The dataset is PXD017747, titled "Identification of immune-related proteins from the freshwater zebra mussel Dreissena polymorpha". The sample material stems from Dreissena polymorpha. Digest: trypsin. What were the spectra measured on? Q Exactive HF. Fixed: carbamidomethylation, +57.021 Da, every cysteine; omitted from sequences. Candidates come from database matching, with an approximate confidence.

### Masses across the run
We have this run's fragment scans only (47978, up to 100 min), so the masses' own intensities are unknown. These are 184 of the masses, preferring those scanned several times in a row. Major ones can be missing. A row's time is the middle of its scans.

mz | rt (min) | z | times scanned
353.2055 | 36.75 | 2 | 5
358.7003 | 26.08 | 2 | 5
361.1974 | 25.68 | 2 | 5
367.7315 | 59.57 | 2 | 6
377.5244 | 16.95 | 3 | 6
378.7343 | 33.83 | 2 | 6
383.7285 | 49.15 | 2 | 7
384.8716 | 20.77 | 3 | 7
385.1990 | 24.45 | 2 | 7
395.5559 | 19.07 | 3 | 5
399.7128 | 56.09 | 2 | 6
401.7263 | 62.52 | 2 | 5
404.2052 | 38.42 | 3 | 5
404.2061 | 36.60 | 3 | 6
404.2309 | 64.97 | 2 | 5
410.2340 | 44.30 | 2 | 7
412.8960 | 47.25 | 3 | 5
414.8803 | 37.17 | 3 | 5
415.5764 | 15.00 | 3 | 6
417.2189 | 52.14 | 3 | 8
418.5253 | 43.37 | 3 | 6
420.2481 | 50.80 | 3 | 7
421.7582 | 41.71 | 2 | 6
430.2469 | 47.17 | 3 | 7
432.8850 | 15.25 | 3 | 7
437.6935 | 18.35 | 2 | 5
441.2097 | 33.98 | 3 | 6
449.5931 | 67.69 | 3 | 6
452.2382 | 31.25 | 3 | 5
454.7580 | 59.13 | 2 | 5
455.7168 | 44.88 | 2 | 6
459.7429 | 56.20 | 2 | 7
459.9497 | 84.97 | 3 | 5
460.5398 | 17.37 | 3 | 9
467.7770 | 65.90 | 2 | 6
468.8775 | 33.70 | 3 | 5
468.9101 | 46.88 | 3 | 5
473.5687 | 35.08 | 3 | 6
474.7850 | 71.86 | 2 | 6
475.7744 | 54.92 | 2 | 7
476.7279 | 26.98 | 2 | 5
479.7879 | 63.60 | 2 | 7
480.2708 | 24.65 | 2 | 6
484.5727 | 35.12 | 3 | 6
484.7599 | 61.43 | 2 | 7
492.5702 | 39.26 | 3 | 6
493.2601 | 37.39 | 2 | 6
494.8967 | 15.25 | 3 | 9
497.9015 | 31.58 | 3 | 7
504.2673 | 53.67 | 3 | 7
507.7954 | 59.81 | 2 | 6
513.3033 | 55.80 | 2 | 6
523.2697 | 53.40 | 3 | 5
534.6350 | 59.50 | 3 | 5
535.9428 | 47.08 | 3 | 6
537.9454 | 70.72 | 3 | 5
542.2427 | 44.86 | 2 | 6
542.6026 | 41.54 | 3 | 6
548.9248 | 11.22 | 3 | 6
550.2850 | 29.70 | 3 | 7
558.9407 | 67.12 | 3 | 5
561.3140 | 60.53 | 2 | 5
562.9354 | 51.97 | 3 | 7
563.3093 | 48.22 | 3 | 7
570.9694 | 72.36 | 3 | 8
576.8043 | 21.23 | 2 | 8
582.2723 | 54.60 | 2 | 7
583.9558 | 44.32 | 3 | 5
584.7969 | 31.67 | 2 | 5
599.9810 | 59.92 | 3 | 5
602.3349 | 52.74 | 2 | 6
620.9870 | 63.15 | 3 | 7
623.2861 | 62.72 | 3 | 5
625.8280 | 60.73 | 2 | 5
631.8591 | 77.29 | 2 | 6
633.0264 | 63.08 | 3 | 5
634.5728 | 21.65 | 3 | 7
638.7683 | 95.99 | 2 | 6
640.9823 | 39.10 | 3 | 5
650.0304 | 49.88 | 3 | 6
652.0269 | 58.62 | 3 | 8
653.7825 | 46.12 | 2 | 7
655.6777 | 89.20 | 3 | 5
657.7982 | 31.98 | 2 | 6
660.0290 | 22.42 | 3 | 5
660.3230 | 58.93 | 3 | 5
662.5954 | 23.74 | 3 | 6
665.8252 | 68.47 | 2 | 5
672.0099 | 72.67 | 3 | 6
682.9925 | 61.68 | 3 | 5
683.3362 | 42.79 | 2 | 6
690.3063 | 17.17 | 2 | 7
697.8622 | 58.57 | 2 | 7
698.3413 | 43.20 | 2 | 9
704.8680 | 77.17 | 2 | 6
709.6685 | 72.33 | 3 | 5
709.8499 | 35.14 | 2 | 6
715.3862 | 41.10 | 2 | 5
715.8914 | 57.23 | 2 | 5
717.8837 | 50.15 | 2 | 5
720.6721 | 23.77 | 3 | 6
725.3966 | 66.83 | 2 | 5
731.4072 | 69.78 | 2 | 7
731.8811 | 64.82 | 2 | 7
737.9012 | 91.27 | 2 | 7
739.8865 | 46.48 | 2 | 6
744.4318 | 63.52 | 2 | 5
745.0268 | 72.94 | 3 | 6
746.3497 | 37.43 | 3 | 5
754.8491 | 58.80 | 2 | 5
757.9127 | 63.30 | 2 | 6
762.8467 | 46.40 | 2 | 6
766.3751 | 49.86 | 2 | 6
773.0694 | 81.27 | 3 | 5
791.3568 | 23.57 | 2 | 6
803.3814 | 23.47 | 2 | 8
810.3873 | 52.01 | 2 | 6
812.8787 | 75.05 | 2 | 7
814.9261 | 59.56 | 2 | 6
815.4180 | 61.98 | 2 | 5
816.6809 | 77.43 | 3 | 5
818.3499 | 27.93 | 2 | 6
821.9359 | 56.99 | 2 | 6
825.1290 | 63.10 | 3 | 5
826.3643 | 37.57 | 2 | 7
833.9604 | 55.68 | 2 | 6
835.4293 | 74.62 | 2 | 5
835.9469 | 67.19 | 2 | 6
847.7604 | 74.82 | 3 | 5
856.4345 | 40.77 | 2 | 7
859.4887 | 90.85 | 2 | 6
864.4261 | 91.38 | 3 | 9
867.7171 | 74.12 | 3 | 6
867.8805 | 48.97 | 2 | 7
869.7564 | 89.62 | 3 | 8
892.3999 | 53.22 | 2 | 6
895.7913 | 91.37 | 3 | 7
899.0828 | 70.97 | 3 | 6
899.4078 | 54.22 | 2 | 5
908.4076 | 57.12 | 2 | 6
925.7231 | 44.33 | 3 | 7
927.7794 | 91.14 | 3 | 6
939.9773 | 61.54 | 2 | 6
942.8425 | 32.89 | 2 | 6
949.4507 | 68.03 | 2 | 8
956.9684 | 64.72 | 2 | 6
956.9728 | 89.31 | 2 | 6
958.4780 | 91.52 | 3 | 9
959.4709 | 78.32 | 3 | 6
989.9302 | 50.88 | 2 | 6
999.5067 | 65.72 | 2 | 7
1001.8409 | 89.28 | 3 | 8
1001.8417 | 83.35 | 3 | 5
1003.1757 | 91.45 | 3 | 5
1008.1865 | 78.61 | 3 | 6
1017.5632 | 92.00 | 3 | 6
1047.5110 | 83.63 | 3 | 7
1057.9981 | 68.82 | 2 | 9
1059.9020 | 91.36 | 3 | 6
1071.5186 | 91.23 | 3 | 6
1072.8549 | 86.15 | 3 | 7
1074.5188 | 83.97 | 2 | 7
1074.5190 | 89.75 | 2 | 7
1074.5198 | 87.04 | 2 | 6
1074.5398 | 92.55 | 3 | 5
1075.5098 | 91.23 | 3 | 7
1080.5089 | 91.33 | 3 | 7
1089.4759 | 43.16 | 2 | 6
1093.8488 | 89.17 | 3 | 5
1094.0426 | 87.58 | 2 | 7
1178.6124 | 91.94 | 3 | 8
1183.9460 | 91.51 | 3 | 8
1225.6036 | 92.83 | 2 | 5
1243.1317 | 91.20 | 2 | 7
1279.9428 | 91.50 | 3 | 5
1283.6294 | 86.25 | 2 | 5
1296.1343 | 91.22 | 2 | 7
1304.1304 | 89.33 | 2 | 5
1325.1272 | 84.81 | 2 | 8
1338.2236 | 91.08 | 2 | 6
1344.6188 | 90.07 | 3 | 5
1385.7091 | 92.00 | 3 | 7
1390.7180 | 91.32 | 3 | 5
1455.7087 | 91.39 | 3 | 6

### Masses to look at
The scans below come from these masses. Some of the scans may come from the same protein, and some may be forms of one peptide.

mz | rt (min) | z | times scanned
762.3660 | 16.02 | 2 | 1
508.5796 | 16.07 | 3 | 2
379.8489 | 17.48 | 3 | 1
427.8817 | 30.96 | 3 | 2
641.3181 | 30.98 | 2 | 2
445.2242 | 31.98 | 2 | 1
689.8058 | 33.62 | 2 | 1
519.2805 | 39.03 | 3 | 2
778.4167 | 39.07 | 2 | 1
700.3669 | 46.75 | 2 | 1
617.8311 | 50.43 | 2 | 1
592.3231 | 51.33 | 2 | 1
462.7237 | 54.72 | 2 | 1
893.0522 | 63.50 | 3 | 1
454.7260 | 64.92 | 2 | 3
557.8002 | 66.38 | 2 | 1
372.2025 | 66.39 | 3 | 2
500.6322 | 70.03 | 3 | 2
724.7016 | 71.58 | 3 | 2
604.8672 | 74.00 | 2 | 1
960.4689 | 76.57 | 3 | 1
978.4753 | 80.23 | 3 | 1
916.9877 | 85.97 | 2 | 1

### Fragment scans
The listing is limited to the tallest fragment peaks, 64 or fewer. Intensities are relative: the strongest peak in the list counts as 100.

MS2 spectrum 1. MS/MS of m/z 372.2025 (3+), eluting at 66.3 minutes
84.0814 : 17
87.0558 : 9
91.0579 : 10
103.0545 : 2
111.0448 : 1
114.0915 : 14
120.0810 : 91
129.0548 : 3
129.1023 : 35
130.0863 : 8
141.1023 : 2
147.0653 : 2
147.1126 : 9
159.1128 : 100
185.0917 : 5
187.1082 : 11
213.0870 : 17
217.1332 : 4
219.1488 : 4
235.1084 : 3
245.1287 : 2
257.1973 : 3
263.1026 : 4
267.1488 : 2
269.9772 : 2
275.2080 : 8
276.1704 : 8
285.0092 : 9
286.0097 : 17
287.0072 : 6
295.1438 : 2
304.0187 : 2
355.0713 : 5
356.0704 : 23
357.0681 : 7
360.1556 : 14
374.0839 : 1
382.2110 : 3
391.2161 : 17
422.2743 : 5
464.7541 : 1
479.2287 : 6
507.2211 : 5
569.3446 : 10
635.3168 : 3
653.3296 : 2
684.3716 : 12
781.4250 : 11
Fragment annotation: 147.1126 (y1), 275.2080 (y2), 422.2743 (y3), 569.3446 (y4), 684.3716 (y5), 781.4250 (y6), 391.2161 (y6 2+), 464.7541 (y7 2+), 187.1082 (b2), 129.1023 (y1-H2O), 130.0863 (y1-NH3), 257.1973 (y2-H2O), 382.2110 (y6-H2O 2+), 159.1128 (a2), 185.0917 (int PD-CO), 213.0870 (int PD), 217.1332 (int FP-CO), 235.1084 (int DF-CO), 245.1287 (int FP), 263.1026 (int DF), 267.1488 (int FF-CO), 276.1704 (int FK), 295.1438 (int FF), 360.1556 (int FPD), 507.2211 (int FPDF), 635.3168 (int PDFFK), 84.0814 (imm. K-NH3), 120.0810 (imm. F)
Best candidate: SVFPDFFKK
Probability correct: 0.99
Protein: Maltase (DPMN_083432, A0A9D3Y8W0)

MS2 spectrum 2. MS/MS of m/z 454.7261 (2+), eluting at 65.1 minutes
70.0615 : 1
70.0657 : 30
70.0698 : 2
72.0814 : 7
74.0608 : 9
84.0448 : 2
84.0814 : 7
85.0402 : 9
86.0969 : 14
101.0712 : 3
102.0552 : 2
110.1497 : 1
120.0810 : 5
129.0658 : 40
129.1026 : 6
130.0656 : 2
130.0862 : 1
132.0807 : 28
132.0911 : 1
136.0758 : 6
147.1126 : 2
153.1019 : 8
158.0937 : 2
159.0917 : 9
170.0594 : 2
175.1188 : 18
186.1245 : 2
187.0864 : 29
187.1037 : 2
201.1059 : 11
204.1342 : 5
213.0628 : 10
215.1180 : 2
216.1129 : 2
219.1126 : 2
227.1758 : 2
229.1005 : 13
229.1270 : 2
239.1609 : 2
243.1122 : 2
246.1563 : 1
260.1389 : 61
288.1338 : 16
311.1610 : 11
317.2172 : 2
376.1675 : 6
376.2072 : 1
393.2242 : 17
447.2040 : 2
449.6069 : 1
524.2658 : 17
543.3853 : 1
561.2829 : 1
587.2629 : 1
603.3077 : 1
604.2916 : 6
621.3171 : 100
Fragment annotation: 175.1188 (y1), 246.1563 (y2), 393.2242 (y3), 524.2658 (y4), 621.3171 (y5), 311.1610 (y5 2+), 288.1338 (b2), 158.0937 (y1-NH3), 229.1270 (y2-NH3), 604.2916 (y5-NH3), 74.0608 (a1), 260.1389 (a2), 201.1059 (int PM-CO), 219.1126 (int FA), 229.1005 (int PM), 376.1675 (int PMF), 447.2040 (int PMFA), 70.0657 (imm. P), 120.0810 (imm. F), 159.0917 (imm. W)
Best candidate: TWPMFAR
Probability correct: 0.99
Protein: Maltase (DPMN_083432, A0A9D3Y8W0)

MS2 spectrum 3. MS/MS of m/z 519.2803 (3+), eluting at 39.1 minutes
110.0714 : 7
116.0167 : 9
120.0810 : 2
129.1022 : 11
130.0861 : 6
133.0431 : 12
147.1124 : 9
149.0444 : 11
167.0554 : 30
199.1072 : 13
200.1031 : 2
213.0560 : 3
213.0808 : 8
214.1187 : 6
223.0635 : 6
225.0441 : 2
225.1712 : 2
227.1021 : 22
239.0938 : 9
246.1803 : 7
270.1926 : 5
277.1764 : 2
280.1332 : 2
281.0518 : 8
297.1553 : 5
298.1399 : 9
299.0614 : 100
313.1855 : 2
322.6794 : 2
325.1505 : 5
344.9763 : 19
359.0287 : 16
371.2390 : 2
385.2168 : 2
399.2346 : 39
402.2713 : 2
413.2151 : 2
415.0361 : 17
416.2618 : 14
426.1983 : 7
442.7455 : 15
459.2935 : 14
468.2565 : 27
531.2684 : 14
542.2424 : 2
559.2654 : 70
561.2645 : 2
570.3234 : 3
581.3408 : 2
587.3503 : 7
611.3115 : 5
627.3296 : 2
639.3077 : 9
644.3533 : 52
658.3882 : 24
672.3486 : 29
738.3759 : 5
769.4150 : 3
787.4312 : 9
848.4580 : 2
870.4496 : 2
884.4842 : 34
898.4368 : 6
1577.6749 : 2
Fragment annotation: 147.1124 (y1), 246.1803 (y2), 402.2713 (y4), 459.2935 (y5), 587.3503 (y6), 658.3882 (y7), 787.4312 (y8), 884.4842 (y9), 442.7455 (y9 2+), 270.1926 (b2), 399.2346 (b3), 559.2654 (b4), 280.1332 (b4 2+), 672.3486 (b5), 898.4368 (b7), 129.1022 (y1-H2O), 130.0861 (y1-NH3), 570.3234 (y6-NH3), 385.2168 (y8-H2O 2+), 542.2424 (b4-NH3), 371.2390 (a3), 531.2684 (a4), 644.3533 (a5), 870.4496 (a7), 214.1187 (int GGV), 298.1399 (int PEA), 313.1855 (int GGVV), 426.1983 (int PEAQ), 133.0431 (imm. C(cam))
Best candidate: RIECIPEAQGGVVK
Probability correct: 0.99
Protein: Maltase (DPMN_083432, A0A9D3Y8W0)

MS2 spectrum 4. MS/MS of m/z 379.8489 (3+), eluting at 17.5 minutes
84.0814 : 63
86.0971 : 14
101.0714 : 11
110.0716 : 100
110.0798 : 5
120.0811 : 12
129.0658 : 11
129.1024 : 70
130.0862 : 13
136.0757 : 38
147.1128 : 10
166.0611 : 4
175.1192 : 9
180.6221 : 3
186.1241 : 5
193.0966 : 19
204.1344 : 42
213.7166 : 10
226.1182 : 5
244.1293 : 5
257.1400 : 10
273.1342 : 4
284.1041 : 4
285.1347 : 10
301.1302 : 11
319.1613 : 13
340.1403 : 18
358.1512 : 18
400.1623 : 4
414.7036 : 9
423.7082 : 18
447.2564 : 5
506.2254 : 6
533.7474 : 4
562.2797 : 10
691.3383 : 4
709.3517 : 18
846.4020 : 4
Fragment annotation: 147.1128 (y1), 204.1344 (y2), 319.1613 (y3), 447.2564 (y4), 562.2797 (y5), 709.3517 (y6), 423.7082 (y7 2+), 533.7474 (y9 2+), 129.0658 (b2), 129.1024 (y1-H2O), 130.0862 (y1-NH3), 186.1241 (y2-H2O), 273.1342 (y5-NH3 2+), 691.3383 (y6-H2O), 414.7036 (y7-H2O 2+), 101.0714 (a2), 244.1293 (int DK), 257.1400 (int HF-CO), 285.1347 (int HF), 301.1302 (int YH), 358.1512 (int GYH), 400.1623 (int HFD), 506.2254 (int FDKD), 84.0814 (imm. K-NH3), 110.0716 (imm. H), 120.0811 (imm. F), 136.0757 (imm. Y)
Best candidate: AGYHFDKDGK
Probability correct: 0.99
Protein: Maltase (DPMN_083432, A0A9D3Y8W0)

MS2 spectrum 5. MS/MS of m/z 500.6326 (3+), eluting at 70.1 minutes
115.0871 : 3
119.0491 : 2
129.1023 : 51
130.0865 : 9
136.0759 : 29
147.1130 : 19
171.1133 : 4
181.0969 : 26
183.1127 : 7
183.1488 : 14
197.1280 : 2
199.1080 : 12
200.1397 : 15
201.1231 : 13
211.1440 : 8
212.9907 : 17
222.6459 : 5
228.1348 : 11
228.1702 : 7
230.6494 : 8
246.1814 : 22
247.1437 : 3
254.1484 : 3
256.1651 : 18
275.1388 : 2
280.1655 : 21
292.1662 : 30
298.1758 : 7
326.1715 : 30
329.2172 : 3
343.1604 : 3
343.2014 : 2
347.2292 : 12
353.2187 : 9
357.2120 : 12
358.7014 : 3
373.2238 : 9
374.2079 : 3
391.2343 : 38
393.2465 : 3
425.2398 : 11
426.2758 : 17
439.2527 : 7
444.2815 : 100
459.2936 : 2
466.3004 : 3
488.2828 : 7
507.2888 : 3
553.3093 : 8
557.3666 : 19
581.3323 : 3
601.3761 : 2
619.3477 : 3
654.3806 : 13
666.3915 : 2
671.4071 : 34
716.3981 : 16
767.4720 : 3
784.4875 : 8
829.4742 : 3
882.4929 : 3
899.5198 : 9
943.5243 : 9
Fragment annotation: 147.1130 (y1), 246.1814 (y2), 347.2292 (y3), 444.2815 (y4), 222.6459 (y4 2+), 557.3666 (y5), 671.4071 (y6), 784.4875 (y7), 899.5198 (y8), 292.1662 (b2), 391.2343 (b3), 488.2828 (b4), 601.3761 (b5), 716.3981 (b6), 358.7014 (b6 2+), 829.4742 (b7), 943.5243 (b8), 129.1023 (y1-H2O), 130.0865 (y1-NH3), 228.1702 (y2-H2O), 329.2172 (y3-H2O), 426.2758 (y4-H2O), 654.3806 (y6-NH3), 767.4720 (y7-NH3), 882.4929 (y8-NH3), 275.1388 (b2-NH3), 373.2238 (b3-H2O), 374.2079 (b3-NH3), 619.3477 (b11-NH3 2+), 171.1133 (int PT-CO), 181.0969 (int PT-H2O), 183.1127 (int TV-H2O), 183.1488 (int PL-CO), 197.1280 (int VP), 199.1080 (int PT), 200.1397 (int LN-CO), 201.1231 (int TV), 211.1440 (int PL), 228.1348 (int LN), 280.1655 (int PTV-H2O), 298.1758 (int PTV), 326.1715 (int PLD), 343.1604 (int DLN), 425.2398 (int VPLD), 439.2527 (int PLDL), 136.0759 (imm. Y)
Best candidate: YKVPLDLNLPTVK
Probability correct: 0.99
Protein: Maltase (DPMN_083432, A0A9D3Y8W0)

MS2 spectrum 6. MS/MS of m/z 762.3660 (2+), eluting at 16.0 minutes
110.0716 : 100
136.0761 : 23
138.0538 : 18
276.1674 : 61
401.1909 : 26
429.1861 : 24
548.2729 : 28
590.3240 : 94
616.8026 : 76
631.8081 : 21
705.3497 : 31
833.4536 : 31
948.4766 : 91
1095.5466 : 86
Compared with scan 4, the neutral mass is about 386.19 Da heavier. Moved by the same mass: that scan's y2 to 590.3240 (y5 here), y3 to 705.3497 (y6 here), y4 to 833.4536 (y7 here), y5 to 948.4766 (y8 here), y6 to 1095.5466 (y9 here).
Fragment annotation: 276.1674 (y2), 590.3240 (y5), 705.3497 (y6), 833.4536 (y7), 948.4766 (y8), 1095.5466 (y9), 548.2729 (y9 2+), 616.8026 (y10 2+), 429.1861 (b4), 401.1909 (b7-H2O 2+), 110.0716 (imm. H), 136.0761 (imm. Y)
Best candidate: AGYHFDKDGKETR
Probability correct: 0.99
Protein: Maltase (DPMN_083432, A0A9D3Y8W0)

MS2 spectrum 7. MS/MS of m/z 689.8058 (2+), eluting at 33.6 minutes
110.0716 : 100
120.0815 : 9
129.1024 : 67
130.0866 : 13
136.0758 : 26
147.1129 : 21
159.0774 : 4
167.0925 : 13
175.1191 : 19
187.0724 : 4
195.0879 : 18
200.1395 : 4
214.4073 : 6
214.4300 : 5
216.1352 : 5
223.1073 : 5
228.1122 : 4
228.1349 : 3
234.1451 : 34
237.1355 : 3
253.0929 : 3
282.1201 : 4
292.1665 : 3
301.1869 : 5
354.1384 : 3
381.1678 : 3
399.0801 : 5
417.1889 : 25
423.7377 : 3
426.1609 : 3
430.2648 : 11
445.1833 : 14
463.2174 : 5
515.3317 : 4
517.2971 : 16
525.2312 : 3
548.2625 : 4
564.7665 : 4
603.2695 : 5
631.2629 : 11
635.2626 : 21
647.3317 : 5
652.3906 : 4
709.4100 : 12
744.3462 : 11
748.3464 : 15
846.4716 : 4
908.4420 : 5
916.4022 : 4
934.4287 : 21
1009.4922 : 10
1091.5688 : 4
Fragment annotation: 147.1129 (y1), 234.1451 (y2), 463.2174 (y4), 635.2626 (y6), 748.3464 (y7), 934.4287 (y8), 445.1833 (b4), 631.2629 (b5), 744.3462 (b6), 916.4022 (b8), 129.1024 (y1-H2O), 130.0866 (y1-NH3), 216.1352 (y2-H2O), 223.1073 (a2), 417.1889 (a4), 603.2695 (a5), 167.0925 (int GH-CO), 195.0879 (int GH), 282.1201 (int SGH), 381.1678 (int GHW), 110.0716 (imm. H), 136.0758 (imm. Y)
Best candidate: YSGHWLGDNDSK
Probability correct: 0.99
Protein: Maltase (DPMN_083432, A0A9D3Y8W0)

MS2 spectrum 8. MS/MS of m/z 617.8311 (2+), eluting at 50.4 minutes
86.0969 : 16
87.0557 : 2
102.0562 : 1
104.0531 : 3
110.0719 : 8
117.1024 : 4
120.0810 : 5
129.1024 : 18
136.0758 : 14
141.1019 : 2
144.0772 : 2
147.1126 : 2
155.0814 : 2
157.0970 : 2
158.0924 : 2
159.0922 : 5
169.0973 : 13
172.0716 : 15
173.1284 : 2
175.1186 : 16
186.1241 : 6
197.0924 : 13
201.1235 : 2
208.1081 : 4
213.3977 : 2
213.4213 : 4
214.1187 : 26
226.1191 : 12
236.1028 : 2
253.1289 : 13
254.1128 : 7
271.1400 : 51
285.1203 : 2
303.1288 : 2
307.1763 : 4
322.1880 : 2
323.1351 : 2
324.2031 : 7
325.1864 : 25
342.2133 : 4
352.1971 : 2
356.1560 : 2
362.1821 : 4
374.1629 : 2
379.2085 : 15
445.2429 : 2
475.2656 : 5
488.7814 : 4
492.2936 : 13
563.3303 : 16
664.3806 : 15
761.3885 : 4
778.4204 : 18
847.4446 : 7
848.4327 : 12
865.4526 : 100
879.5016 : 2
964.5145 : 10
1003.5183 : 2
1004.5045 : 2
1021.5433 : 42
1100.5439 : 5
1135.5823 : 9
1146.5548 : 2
Fragment annotation: 175.1186 (y1), 322.1880 (y2), 379.2085 (y3), 492.2936 (y4), 563.3303 (y5), 664.3806 (y6), 778.4204 (y7), 865.4526 (y8), 964.5145 (y9), 1021.5433 (y10), 1135.5823 (y11), 214.1187 (b2), 271.1400 (b3), 158.0924 (y1-NH3), 362.1821 (y3-NH3), 475.2656 (y4-NH3), 761.3885 (y7-NH3), 847.4446 (y8-H2O), 848.4327 (y8-NH3), 197.0924 (b2-NH3), 253.1289 (b3-H2O), 254.1128 (b3-NH3), 352.1971 (b4-H2O), 186.1241 (a2), 129.1024 (int GV-CO), 144.0772 (int NG-CO), 157.0970 (int GV), 172.0716 (int NG), 285.1203 (int SNT-H2O), 303.1288 (int SNT), 86.0969 (imm. L/I), 87.0557 (imm. N), 120.0810 (imm. F)
Best candidate: VNGVSNTALGFR
Probability correct: 0.99
Protein: Maltase (DPMN_083432, A0A9D3Y8W0)

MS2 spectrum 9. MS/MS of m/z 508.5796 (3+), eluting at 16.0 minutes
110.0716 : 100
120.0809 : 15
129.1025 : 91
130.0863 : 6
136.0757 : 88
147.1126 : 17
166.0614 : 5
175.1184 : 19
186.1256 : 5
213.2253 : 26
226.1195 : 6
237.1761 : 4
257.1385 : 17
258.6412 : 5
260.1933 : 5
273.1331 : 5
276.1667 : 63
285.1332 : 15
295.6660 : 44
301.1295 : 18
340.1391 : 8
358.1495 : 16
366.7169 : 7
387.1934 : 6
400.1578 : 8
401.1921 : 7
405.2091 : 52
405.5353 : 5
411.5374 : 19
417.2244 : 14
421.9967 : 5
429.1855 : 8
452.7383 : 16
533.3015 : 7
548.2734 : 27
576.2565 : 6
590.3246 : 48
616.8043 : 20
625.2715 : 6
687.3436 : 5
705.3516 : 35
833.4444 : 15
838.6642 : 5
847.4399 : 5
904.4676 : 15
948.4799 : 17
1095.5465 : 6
Same neutral mass as scan 6, in a different charge state and at about the same time. The peaks in common include scan 6's y2, y5, y6, y7, y8, y9, y9 2+ and y10 2+.
Fragment annotation: 175.1184 (y1), 276.1667 (y2), 405.2091 (y3), 533.3015 (y4), 590.3246 (y5), 295.6660 (y5 2+), 705.3516 (y6), 833.4444 (y7), 417.2244 (y7 2+), 948.4799 (y8), 1095.5465 (y9), 548.2734 (y9 2+), 616.8043 (y10 2+), 411.5374 (y10 3+), 429.1855 (b4), 576.2565 (b5), 387.1934 (y3-H2O), 258.6412 (y4-NH3 2+), 687.3436 (y6-H2O), 401.1921 (b7-H2O 2+), 257.1385 (int HF-CO), 273.1331 (int YH-CO), 285.1332 (int HF), 301.1295 (int YH), 358.1495 (int GYH), 400.1578 (int HFD), 110.0716 (imm. H), 120.0809 (imm. F), 136.0757 (imm. Y)
Best candidate: AGYHFDKDGKETR
Probability correct: 0.99
Protein: Maltase (DPMN_083432, A0A9D3Y8W0)

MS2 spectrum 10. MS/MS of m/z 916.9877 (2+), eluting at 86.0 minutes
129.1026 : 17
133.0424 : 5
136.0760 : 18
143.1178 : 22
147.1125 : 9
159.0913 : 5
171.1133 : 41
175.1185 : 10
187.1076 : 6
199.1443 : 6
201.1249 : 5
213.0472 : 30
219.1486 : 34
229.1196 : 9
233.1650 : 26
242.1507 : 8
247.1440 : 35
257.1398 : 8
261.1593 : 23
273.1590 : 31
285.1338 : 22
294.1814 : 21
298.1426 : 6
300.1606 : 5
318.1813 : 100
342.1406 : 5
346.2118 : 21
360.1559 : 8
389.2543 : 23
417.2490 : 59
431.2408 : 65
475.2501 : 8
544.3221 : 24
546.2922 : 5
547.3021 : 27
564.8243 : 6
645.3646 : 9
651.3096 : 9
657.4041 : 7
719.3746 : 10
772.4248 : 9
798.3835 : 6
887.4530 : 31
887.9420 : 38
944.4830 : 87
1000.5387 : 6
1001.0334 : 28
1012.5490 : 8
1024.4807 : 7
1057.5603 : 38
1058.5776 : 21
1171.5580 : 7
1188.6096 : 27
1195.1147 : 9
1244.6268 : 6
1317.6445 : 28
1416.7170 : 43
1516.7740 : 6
Fragment annotation: 147.1125 (y1), 294.1814 (y2), 431.2408 (y3), 544.3221 (y4), 657.4041 (y5), 772.4248 (y6), 887.4530 (y7), 944.4830 (y8), 1057.5603 (y9), 1188.6096 (y10), 1317.6445 (y11), 1416.7170 (y12), 171.1133 (b2), 318.1813 (b3), 417.2490 (b4), 645.3646 (b6), 129.1026 (y1-H2O), 143.1178 (a2), 389.2543 (a4), 199.1443 (int VV), 201.1249 (int VE-CO), 219.1486 (int VF-CO), 229.1196 (int VE), 247.1440 (int VF), 257.1398 (int HF-CO), 285.1338 (int HF), 346.2118 (int VFV), 360.1559 (int VEM)
Best candidate: AVFVVEMLGDDIIHFK
Probability correct: 0.99
Protein: Maltase (DPMN_083432, A0A9D3Y8W0)

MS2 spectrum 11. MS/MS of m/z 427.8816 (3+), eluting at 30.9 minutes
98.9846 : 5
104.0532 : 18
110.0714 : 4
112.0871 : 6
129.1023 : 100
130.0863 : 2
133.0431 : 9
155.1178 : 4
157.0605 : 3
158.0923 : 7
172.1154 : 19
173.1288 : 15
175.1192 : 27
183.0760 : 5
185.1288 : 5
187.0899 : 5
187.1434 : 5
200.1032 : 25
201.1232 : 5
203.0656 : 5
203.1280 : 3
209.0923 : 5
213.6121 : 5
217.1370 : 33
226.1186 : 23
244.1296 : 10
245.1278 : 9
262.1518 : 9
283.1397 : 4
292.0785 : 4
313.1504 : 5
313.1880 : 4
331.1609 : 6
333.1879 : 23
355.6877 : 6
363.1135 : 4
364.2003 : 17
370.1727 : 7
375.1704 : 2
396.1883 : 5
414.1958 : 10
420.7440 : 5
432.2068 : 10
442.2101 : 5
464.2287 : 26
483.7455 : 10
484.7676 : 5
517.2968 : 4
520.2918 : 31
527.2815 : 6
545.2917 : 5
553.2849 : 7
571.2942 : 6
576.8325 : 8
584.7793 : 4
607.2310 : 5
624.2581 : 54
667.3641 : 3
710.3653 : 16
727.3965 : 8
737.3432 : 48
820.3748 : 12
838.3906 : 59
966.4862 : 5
Fragment annotation: 175.1192 (y1), 262.1518 (y2), 333.1879 (y3), 464.2287 (y4), 624.2581 (y5), 737.3432 (y6), 838.3906 (y7), 966.4862 (y8), 483.7455 (y8 2+), 584.7793 (y10 2+), 201.1232 (b2), 545.2917 (b5), 158.0923 (y1-NH3), 245.1278 (y2-NH3), 607.2310 (y5-NH3), 820.3748 (y7-H2O), 527.2815 (b5-H2O), 173.1288 (a2), 517.2968 (a5), 203.0656 (int SD), 244.1296 (int DK), 292.0785 (int CM), 313.1504 (int SDK-H2O), 331.1609 (int SDK), 363.1135 (int CMA), 375.1704 (int TIC), 432.2068 (int SDKT), 104.0532 (imm. M), 112.0871 (imm. R-NH3), 133.0431 (imm. C(cam))
Best candidate: LSDKTICMASR
Probability correct: 0.99
Protein: Maltase (DPMN_083432, A0A9D3Y8W0)

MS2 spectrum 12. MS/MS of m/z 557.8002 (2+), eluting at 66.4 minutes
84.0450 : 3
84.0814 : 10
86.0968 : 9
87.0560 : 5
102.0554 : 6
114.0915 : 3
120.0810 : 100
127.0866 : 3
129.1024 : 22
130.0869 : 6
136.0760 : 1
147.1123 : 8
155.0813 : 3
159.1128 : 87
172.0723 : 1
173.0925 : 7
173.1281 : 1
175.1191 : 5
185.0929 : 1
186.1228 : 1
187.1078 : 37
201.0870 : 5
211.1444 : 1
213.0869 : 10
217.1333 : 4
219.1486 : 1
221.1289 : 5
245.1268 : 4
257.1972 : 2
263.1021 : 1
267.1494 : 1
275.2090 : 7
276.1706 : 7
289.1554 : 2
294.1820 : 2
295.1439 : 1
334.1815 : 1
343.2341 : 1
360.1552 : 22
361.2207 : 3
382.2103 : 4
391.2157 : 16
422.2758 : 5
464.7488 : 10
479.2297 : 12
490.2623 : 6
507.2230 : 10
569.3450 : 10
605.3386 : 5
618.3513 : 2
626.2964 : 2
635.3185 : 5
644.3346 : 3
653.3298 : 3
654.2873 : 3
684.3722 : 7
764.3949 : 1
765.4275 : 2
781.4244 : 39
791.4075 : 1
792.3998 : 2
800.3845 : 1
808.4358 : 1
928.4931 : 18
The same neutral mass as scan 1, in a different charge state and at about the same time. The peaks in common include that scan's y1, y2, y3, y4, y5, y6, y6 2+ and y7 2+.
Fragment annotation: 147.1123 (y1), 275.2090 (y2), 422.2758 (y3), 569.3450 (y4), 684.3722 (y5), 781.4244 (y6), 391.2157 (y6 2+), 928.4931 (y7), 464.7488 (y7 2+), 187.1078 (b2), 129.1024 (y1-H2O), 130.0869 (y1-NH3), 257.1972 (y2-H2O), 764.3949 (y6-NH3), 382.2103 (y6-H2O 2+), 159.1128 (a2), 185.0929 (int PD-CO), 213.0869 (int PD), 217.1333 (int FP-CO), 245.1268 (int FP), 263.1021 (int DF), 267.1494 (int FF-CO), 276.1706 (int FK), 295.1439 (int FF), 360.1552 (int FPD), 507.2230 (int FPDF), 635.3185 (int PDFFK), 84.0814 (imm. K-NH3), 120.0810 (imm. F)
Best candidate: SVFPDFFKK
Probability correct: 0.99
Protein: Maltase (DPMN_083432, A0A9D3Y8W0)

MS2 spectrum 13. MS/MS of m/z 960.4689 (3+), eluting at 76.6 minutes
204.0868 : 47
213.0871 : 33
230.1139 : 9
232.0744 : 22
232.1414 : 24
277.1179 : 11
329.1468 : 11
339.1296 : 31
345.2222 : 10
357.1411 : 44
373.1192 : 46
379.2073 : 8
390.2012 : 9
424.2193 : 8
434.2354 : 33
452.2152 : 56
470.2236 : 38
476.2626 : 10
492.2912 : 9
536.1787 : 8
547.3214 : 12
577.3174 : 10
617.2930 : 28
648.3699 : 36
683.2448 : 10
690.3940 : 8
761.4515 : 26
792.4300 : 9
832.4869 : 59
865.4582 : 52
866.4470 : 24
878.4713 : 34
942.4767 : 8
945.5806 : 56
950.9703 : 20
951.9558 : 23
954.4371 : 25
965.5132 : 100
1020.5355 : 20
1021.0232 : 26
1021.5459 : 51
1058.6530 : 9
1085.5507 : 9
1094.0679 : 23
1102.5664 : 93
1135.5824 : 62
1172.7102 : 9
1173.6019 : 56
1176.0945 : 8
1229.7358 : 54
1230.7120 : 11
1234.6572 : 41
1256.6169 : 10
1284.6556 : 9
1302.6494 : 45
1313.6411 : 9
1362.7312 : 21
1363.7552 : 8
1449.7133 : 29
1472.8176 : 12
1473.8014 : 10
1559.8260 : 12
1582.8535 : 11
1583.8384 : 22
Fragment annotation: 379.2073 (y3), 492.2912 (y4), 865.4582 (y8), 1021.5459 (y10), 1135.5824 (y11), 1234.6572 (y12), 1362.7312 (y13), 1582.8535 (y15), 1020.5355 (y19 2+), 1094.0679 (y20 2+), 424.2193 (y8-H2O 2+), 1085.5507 (y20-NH3 2+)
Best candidate: GVPDCYFSQEIGYKVNGVSNTALGFR picked at isotope +1
Probability correct: 0.90
Protein: Maltase (DPMN_083432, A0A9D3Y8W0)

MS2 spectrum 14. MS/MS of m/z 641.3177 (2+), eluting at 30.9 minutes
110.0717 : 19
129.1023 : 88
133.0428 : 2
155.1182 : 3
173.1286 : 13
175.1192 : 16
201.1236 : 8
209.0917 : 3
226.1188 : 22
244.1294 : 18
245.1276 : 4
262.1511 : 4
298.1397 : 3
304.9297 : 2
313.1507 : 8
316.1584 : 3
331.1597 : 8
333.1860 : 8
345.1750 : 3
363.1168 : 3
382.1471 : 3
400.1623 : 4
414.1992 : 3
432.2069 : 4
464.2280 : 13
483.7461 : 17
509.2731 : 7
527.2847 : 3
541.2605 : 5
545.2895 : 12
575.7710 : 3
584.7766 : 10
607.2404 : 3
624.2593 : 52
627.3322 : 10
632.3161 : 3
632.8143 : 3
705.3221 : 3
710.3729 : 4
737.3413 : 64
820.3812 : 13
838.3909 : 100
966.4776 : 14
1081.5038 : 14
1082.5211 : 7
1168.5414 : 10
The same neutral mass as scan 11, at another charge and at about the same time. The peaks in common include that scan's y3, y4, y5, y6, y7, y8, y8 2+ and y10 2+.
Fragment annotation: 175.1192 (y1), 262.1511 (y2), 333.1860 (y3), 464.2280 (y4), 624.2593 (y5), 737.3413 (y6), 838.3909 (y7), 966.4776 (y8), 483.7461 (y8 2+), 1081.5038 (y9), 541.2605 (y9 2+), 1168.5414 (y10), 584.7766 (y10 2+), 201.1236 (b2), 545.2895 (b5), 245.1276 (y2-NH3), 316.1584 (y3-NH3), 607.2404 (y5-NH3), 820.3812 (y7-H2O), 575.7710 (y10-H2O 2+), 298.1397 (b3-H2O), 527.2847 (b5-H2O), 173.1286 (a2), 632.3161 (p-H2O 2+), 244.1294 (int DK), 313.1507 (int SDK-H2O), 331.1597 (int SDK), 345.1750 (int DKT), 363.1168 (int CMA), 432.2069 (int SDKT), 133.0428 (imm. C(cam)), 632.8143 (p-H2O 2+ isotope)
Best candidate: LSDKTICMASR
Probability correct: 0.99
Protein: Maltase (DPMN_083432, A0A9D3Y8W0)

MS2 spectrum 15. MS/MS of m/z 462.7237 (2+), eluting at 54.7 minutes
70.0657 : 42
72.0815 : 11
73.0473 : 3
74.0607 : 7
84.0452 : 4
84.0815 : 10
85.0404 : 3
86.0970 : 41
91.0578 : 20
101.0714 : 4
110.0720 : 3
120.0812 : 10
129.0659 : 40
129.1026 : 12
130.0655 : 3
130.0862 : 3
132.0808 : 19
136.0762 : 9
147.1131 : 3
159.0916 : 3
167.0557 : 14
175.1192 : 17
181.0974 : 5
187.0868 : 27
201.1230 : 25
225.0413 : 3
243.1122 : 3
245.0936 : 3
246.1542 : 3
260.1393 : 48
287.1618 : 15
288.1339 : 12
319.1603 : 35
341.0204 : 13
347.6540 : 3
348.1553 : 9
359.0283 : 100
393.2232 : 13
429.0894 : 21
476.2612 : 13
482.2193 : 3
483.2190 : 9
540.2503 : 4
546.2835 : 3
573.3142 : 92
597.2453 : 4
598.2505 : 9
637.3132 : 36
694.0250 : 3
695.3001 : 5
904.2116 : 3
Relative to scan 2, this peptide measures about 16.00 Da heavier. Recurring here: scan 2's b2, y1, y2 and y3. Moved by the same mass, divided by the ion's charge: scan 2's y5 to 637.3132, y5 2+ to 319.1603.
Fragment annotation: 175.1192 (y1), 246.1542 (y2), 393.2232 (y3), 637.3132 (y5), 319.1603 (y5 2+), 288.1339 (b2), 476.2612 (y4-CH4SO), 573.3142 (y5-CH4SO), 287.1618 (y5-CH4SO 2+), 74.0607 (a1), 260.1393 (a2), 70.0657 (imm. P), 120.0812 (imm. F), 159.0916 (imm. W)
Best candidate: TWPM(ox)FAR
Probability correct: 0.98
Protein: Maltase (DPMN_083432, A0A9D3Y8W0)

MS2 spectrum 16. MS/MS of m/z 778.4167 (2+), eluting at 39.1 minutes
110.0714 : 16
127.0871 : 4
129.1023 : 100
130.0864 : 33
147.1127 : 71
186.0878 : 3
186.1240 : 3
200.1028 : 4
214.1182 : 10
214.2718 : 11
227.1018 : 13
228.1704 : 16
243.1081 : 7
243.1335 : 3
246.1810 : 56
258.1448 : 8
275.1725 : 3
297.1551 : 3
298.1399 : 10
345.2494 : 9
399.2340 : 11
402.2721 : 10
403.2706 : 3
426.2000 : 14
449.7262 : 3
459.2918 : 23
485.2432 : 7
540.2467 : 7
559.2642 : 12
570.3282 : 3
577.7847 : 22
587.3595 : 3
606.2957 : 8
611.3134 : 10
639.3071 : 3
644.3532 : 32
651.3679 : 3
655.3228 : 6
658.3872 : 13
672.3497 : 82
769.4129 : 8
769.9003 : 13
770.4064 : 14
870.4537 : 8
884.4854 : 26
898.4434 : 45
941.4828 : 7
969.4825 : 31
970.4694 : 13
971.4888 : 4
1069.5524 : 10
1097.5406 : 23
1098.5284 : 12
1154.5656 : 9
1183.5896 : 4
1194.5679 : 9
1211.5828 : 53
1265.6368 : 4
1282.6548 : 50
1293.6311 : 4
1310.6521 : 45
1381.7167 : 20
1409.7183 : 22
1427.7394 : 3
The same neutral mass as scan 3, in a different charge state and at about the same time. Recurring here: that scan's b5, b7, y1, y2, y4, y5, y7 and y9.
Fragment annotation: 147.1127 (y1), 246.1810 (y2), 345.2494 (y3), 402.2721 (y4), 459.2918 (y5), 658.3872 (y7), 884.4854 (y9), 399.2340 (b3), 559.2642 (b4), 672.3497 (b5), 898.4434 (b7), 449.7262 (b7 2+), 969.4825 (b8), 485.2432 (b8 2+), 1097.5406 (b9), 1154.5656 (b10), 577.7847 (b10 2+), 1211.5828 (b11), 606.2957 (b11 2+), 1310.6521 (b12), 1409.7183 (b13), 129.1023 (y1-H2O), 130.0864 (y1-NH3), 228.1704 (y2-H2O), 570.3282 (y6-NH3), 770.4064 (y8-NH3), 1381.7167 (y13-H2O), 655.3228 (b5-NH3), 1194.5679 (b11-NH3), 1293.6311 (b12-NH3), 644.3532 (a5), 870.4537 (a7), 941.4828 (a8), 1069.5524 (a9), 1183.5896 (a11), 1282.6548 (a12), 769.9003 (p-NH3 2+), 186.0878 (int QG), 200.1028 (int AQ), 214.1182 (int GGV), 227.1018 (int PE), 243.1081 (int QGG), 243.1335 (int IE), 298.1399 (int PEA), 426.2000 (int PEAQ)
Best candidate: RIECIPEAQGGVVK
Probability correct: 0.99
Protein: Maltase (DPMN_083432, A0A9D3Y8W0)

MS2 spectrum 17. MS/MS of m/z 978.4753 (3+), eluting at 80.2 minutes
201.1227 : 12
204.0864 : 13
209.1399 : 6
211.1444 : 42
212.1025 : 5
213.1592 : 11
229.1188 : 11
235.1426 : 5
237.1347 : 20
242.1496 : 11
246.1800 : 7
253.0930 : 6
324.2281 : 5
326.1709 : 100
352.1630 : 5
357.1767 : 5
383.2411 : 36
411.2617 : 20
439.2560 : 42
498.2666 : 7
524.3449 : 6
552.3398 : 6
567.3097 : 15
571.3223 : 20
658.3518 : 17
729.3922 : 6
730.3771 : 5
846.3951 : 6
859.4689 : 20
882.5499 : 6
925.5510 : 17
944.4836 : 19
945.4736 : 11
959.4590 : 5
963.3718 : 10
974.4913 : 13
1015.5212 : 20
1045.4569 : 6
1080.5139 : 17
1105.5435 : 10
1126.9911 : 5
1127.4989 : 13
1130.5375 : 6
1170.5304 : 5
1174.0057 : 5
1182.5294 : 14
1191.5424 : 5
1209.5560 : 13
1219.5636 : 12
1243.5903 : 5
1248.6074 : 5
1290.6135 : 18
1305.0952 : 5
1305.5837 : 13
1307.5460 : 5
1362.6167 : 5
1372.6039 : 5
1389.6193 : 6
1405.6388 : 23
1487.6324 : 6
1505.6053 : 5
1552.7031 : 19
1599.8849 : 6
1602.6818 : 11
Fragment annotation: 246.1800 (y2), 383.2411 (y3), 498.2666 (y4), 859.4689 (y7), 974.4913 (y8), 1105.5435 (y9), 1219.5636 (y10), 1290.6135 (y11), 1405.6388 (y12), 1552.7031 (y13), 959.4590 (y16 2+), 1045.4569 (y18 2+), 1126.9911 (y19 2+), 1305.0952 (y22 2+), 211.1444 (b2), 324.2281 (b3), 439.2560 (b4), 552.3398 (b5), 1015.5212 (b9), 1182.5294 (y20-NH3 2+), 1209.5560 (b21-NH3 2+), 411.2617 (a4), 524.3449 (a5), 326.1709 (int PLD), 352.1630 (int DHV), 357.1767 (int DIQ), 567.3097 (int PLDIQ), 730.3771 (int PLDIQY), 1127.4989 (y19 2+ isotope)
Best candidate: IPLDIQYGDIDHFDANMDFTLDHVK picked at isotope +1
Probability correct: 0.90
Protein: Maltase (DPMN_083432, A0A9D3Y8W0)

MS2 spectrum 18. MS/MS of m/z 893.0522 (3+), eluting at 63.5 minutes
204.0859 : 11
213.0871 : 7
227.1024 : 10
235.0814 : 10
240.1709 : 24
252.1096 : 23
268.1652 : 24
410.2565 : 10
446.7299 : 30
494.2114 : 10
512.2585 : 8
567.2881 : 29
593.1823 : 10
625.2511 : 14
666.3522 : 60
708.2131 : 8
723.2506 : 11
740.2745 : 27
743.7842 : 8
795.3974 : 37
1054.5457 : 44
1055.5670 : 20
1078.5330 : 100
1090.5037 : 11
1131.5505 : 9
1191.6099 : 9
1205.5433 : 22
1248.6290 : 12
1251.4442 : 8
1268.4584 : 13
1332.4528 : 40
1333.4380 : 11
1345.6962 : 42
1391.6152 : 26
Fragment annotation: 567.2881 (y5), 666.3522 (y6), 795.3974 (y7), 446.7299 (y8 2+), 1078.5330 (y9), 1191.6099 (y10), 1248.6290 (y11), 1345.6962 (y12), 252.1096 (b2), 494.2114 (b4), 625.2511 (b5), 740.2745 (b6), 1332.4528 (b11), 235.0814 (b2-NH3), 723.2506 (b6-NH3), 1268.4584 (b11-CH4SO), 213.0871 (int DP), 227.1024 (int PE), 268.1652 (int PGI)
Best candidate: NHNQMDSM(ox)DQDPGIWPEVGYATR
Probability correct: 0.99
Protein: Maltase (DPMN_083432, A0A9D3Y8W0)

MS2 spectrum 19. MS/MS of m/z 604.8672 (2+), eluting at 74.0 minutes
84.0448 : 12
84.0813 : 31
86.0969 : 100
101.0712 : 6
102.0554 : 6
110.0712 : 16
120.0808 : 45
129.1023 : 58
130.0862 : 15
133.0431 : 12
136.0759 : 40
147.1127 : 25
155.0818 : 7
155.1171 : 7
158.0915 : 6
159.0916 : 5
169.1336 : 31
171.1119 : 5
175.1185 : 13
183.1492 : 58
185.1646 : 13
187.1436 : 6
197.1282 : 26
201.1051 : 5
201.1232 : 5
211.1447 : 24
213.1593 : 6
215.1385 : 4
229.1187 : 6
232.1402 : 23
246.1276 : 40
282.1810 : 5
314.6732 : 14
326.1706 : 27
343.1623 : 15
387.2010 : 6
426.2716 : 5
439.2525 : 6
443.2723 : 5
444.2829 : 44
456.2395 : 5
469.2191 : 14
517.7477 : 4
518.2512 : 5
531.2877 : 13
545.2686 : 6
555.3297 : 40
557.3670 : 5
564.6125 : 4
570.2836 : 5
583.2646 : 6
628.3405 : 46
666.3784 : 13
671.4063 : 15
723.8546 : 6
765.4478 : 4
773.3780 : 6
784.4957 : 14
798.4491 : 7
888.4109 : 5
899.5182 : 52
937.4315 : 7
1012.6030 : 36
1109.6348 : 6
Compared with scan 5, this peptide measures about 291.16 Da lighter. Recurring here: that scan's y1, y4, y5, y6, y7 and y8. Shifted by that mass: scan 5's b4 to 197.1282 (b2 here).
Fragment annotation: 147.1127 (y1), 444.2829 (y4), 557.3670 (y5), 671.4063 (y6), 784.4957 (y7), 899.5182 (y8), 1012.6030 (y9), 555.3297 (y10 2+), 197.1282 (b2), 765.4478 (b7), 129.1023 (y1-H2O), 130.0862 (y1-NH3), 426.2716 (y4-H2O), 169.1336 (a2), 326.1706 (int PLD), 343.1623 (int DLN), 439.2525 (int PLDL), 666.3784 (int PLDLNL), 84.0813 (imm. K-NH3), 86.0969 (imm. L/I)
Best candidate: VPLDLNLPTVK
Probability correct: 0.99
Protein: Maltase (DPMN_083432, A0A9D3Y8W0)

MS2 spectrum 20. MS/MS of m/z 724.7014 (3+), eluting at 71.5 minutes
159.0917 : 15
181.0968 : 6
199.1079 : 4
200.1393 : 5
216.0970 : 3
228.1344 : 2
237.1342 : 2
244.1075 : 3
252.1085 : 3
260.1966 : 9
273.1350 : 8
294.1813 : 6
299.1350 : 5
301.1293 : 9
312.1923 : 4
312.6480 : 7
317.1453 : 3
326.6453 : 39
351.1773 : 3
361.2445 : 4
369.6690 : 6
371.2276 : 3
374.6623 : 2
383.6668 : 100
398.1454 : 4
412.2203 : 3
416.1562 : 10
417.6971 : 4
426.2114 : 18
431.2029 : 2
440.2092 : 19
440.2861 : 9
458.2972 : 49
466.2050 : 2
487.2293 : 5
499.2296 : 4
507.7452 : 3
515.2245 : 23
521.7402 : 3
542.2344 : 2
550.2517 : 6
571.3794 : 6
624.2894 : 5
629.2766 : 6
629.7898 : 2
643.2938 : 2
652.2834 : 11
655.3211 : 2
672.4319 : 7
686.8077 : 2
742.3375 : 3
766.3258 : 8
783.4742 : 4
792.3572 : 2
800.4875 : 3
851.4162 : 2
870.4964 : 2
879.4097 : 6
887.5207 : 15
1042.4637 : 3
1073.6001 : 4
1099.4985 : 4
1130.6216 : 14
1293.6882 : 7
Fragment annotation: 260.1966 (y2), 361.2445 (y3), 458.2972 (y4), 571.3794 (y5), 672.4319 (y6), 800.4875 (y7), 887.5207 (y8), 1073.6001 (y9), 1130.6216 (y10), 1293.6882 (y11), 301.1293 (b2), 416.1562 (b3), 515.2245 (b4), 652.2834 (b5), 326.6453 (b5 2+), 766.3258 (b6), 383.6668 (b6 2+), 879.4097 (b7), 440.2092 (b7 2+), 521.7402 (b8 2+), 1099.4985 (b9), 550.2517 (b9 2+), 643.2938 (b10 2+), 686.8077 (b11 2+), 440.2861 (y4-H2O), 870.4964 (y8-NH3), 398.1454 (b3-H2O), 374.6623 (b6-H2O 2+), 431.2029 (b7-H2O 2+), 792.3572 (b13-H2O 2+), 273.1350 (a2), 487.2293 (a4), 624.2894 (a5), 851.4162 (a7), 181.0968 (int PT-H2O), 199.1079 (int PT), 200.1393 (int NL-CO), 216.0970 (int SQ), 228.1344 (int NL), 237.1342 (int VH), 244.1075 (int GW), 252.1085 (int HN), 294.1813 (int TLP-H2O), 299.1350 (int SQT-H2O), 312.1923 (int TLP), 317.1453 (int SQT), 351.1773 (int VHN), 466.2050 (int DVHN), 159.0917 (imm. W)
Best candidate: HYDVHNLYGWSQTLPTLK
Probability correct: 0.99
Protein: Maltase (DPMN_083432, A0A9D3Y8W0)

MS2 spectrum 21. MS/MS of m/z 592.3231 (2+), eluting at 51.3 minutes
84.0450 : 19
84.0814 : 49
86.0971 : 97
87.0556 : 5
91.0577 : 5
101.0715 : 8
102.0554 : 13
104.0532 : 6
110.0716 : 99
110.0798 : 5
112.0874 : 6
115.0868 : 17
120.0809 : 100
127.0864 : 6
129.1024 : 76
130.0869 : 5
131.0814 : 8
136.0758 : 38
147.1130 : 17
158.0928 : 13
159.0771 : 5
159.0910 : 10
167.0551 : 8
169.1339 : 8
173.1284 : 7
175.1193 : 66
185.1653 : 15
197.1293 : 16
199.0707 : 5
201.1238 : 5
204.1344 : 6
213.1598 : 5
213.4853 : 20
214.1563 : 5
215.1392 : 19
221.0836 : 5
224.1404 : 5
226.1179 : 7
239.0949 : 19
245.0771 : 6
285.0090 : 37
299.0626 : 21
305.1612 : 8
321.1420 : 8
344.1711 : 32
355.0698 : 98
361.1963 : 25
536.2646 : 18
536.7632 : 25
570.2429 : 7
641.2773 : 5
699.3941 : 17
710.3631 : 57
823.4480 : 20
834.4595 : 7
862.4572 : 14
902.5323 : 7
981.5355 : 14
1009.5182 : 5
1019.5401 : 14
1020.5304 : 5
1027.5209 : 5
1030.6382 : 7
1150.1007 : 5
Fragment annotation: 175.1193 (y1), 710.3631 (y5), 823.4480 (y6), 361.1963 (b3), 699.3941 (b6), 862.4572 (b7), 1009.5182 (b8), 158.0928 (y1-NH3), 305.1612 (y2-NH3), 1019.5401 (y8-NH3), 344.1711 (b3-NH3), 834.4595 (a7), 981.5355 (a8), 84.0450 (imm. Q-NH3), 86.0971 (imm. L/I), 101.0715 (imm. Q), 112.0874 (imm. R-NH3), 120.0809 (imm. F), 136.0758 (imm. Y)
Best candidate: FGRLPQYFR
Probability correct: 0.98
Protein: Maltase (DPMN_083432, A0A9D3Y8W0)

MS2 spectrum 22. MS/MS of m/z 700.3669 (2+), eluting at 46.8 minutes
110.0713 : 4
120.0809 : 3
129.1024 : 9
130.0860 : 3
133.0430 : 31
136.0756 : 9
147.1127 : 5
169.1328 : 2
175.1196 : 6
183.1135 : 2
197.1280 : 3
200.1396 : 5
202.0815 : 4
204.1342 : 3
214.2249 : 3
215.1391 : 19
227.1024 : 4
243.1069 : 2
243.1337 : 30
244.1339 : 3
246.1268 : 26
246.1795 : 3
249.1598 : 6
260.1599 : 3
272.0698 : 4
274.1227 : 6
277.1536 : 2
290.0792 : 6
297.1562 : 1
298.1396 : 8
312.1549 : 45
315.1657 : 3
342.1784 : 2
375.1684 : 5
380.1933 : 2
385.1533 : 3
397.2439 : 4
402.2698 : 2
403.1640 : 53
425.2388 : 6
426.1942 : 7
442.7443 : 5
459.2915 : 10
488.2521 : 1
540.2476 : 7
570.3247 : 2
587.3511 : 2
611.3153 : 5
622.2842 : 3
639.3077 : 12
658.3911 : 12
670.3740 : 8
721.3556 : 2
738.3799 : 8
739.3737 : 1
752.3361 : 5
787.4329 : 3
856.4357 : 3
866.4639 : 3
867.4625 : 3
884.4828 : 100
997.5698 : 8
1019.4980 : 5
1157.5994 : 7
Against scan 16, this peptide measures about 156.10 Da lighter. Shared peaks include scan 16's y1, y2, y4, y5, y7 and y9. Moved by the same mass: that scan's b3 to 243.1337 (b2 here), b4 to 403.1640 (b3 here).
Fragment annotation: 147.1127 (y1), 246.1795 (y2), 402.2698 (y4), 459.2915 (y5), 587.3511 (y6), 658.3911 (y7), 787.4329 (y8), 884.4828 (y9), 442.7443 (y9 2+), 997.5698 (y10), 1157.5994 (y11), 243.1337 (b2), 403.1640 (b3), 129.1024 (y1-H2O), 130.0860 (y1-NH3), 570.3247 (y6-NH3), 866.4639 (y9-H2O), 867.4625 (y9-NH3), 385.1533 (b3-H2O), 215.1391 (a2), 375.1684 (a3), 227.1024 (int PE), 243.1069 (int QGG), 246.1268 (int CI-CO), 272.0698 (int EC-H2O), 274.1227 (int CI), 290.0792 (int EC), 298.1396 (int PEA), 342.1784 (int QGGV), 133.0430 (imm. C(cam))
Best candidate: IECIPEAQGGVVK
Probability correct: 0.99
Protein: Maltase (DPMN_083432, A0A9D3Y8W0)

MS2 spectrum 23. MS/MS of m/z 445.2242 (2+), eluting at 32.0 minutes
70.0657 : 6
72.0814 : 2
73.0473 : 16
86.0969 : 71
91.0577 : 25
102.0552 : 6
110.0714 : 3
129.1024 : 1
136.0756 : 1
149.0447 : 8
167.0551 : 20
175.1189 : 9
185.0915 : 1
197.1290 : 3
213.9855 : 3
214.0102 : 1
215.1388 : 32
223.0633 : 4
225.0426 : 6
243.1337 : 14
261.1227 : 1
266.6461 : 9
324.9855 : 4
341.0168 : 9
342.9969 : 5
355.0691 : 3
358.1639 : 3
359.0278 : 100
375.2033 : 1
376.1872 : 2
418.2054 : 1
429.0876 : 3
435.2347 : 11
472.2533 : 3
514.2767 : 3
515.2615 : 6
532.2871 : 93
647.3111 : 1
Fragment annotation: 175.1189 (y1), 435.2347 (y3), 532.2871 (y4), 266.6461 (y4 2+), 647.3111 (y5), 243.1337 (b2), 358.1639 (b3), 418.2054 (y3-NH3), 514.2767 (y4-H2O), 515.2615 (y4-NH3), 215.1388 (a2), 261.1227 (int PY), 70.0657 (imm. P), 86.0969 (imm. L/I), 102.0552 (imm. E), 136.0756 (imm. Y)
Best candidate: LEDPPYR
Probability correct: 0.90
Protein: Maltase (DPMN_083432, A0A9D3Y8W0)

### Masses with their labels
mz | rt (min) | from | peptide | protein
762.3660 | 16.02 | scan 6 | AGYHFDKDGKETR | Maltase (A0A9D3Y8W0)
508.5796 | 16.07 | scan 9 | AGYHFDKDGKETR | Maltase (A0A9D3Y8W0)
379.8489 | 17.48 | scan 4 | AGYHFDKDGK | Maltase (A0A9D3Y8W0)
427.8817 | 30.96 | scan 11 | LSDKTICMASR | Maltase (A0A9D3Y8W0)
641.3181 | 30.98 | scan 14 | LSDKTICMASR | Maltase (A0A9D3Y8W0)
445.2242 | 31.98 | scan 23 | LEDPPYR | Maltase (A0A9D3Y8W0)
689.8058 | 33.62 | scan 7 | YSGHWLGDNDSK | Maltase (A0A9D3Y8W0)
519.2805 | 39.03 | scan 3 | RIECIPEAQGGVVK | Maltase (A0A9D3Y8W0)
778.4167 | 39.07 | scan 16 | RIECIPEAQGGVVK | Maltase (A0A9D3Y8W0)
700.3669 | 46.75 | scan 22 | IECIPEAQGGVVK | Maltase (A0A9D3Y8W0)
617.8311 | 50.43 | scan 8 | VNGVSNTALGFR | Maltase (A0A9D3Y8W0)
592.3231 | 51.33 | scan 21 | FGRLPQYFR | Maltase (A0A9D3Y8W0)
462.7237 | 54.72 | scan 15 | TWPM(ox)FAR | Maltase (A0A9D3Y8W0)
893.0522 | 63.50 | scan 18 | NHNQMDSM(ox)DQDPGIWPEVGYATR | Maltase (A0A9D3Y8W0)
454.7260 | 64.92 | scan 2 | TWPMFAR | Maltase (A0A9D3Y8W0)
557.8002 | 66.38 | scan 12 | SVFPDFFKK | Maltase (A0A9D3Y8W0)
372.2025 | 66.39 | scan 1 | SVFPDFFKK | Maltase (A0A9D3Y8W0)
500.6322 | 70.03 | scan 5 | YKVPLDLNLPTVK | Maltase (A0A9D3Y8W0)
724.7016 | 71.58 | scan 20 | HYDVHNLYGWSQTLPTLK | Maltase (A0A9D3Y8W0)
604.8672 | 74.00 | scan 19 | VPLDLNLPTVK | Maltase (A0A9D3Y8W0)
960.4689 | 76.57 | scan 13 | GVPDCYFSQEIGYKVNGVSNTALGFR picked at isotope +1 | Maltase (A0A9D3Y8W0)
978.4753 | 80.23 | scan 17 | IPLDIQYGDIDHFDANMDFTLDHVK picked at isotope +1 | Maltase (A0A9D3Y8W0)
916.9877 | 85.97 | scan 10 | AVFVVEMLGDDIIHFK | Maltase (A0A9D3Y8W0)

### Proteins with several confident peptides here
- Scans 1, 2, 3, 4, 5, 6, 7, 8, 9, 10, 11, 12, 13, 14, 15, 16, 17, 18, 19, 20, 21, 22 and 23: 18 peptides of Maltase (DPMN_083432, A0A9D3Y8W0). These scans cover residues 124-137, 157-182, 200-215, 224-236, 310-316, 436-469, 535-543, 603-609, 612-635, 644-661, 685-696 and 749-771 of its 2752 residues.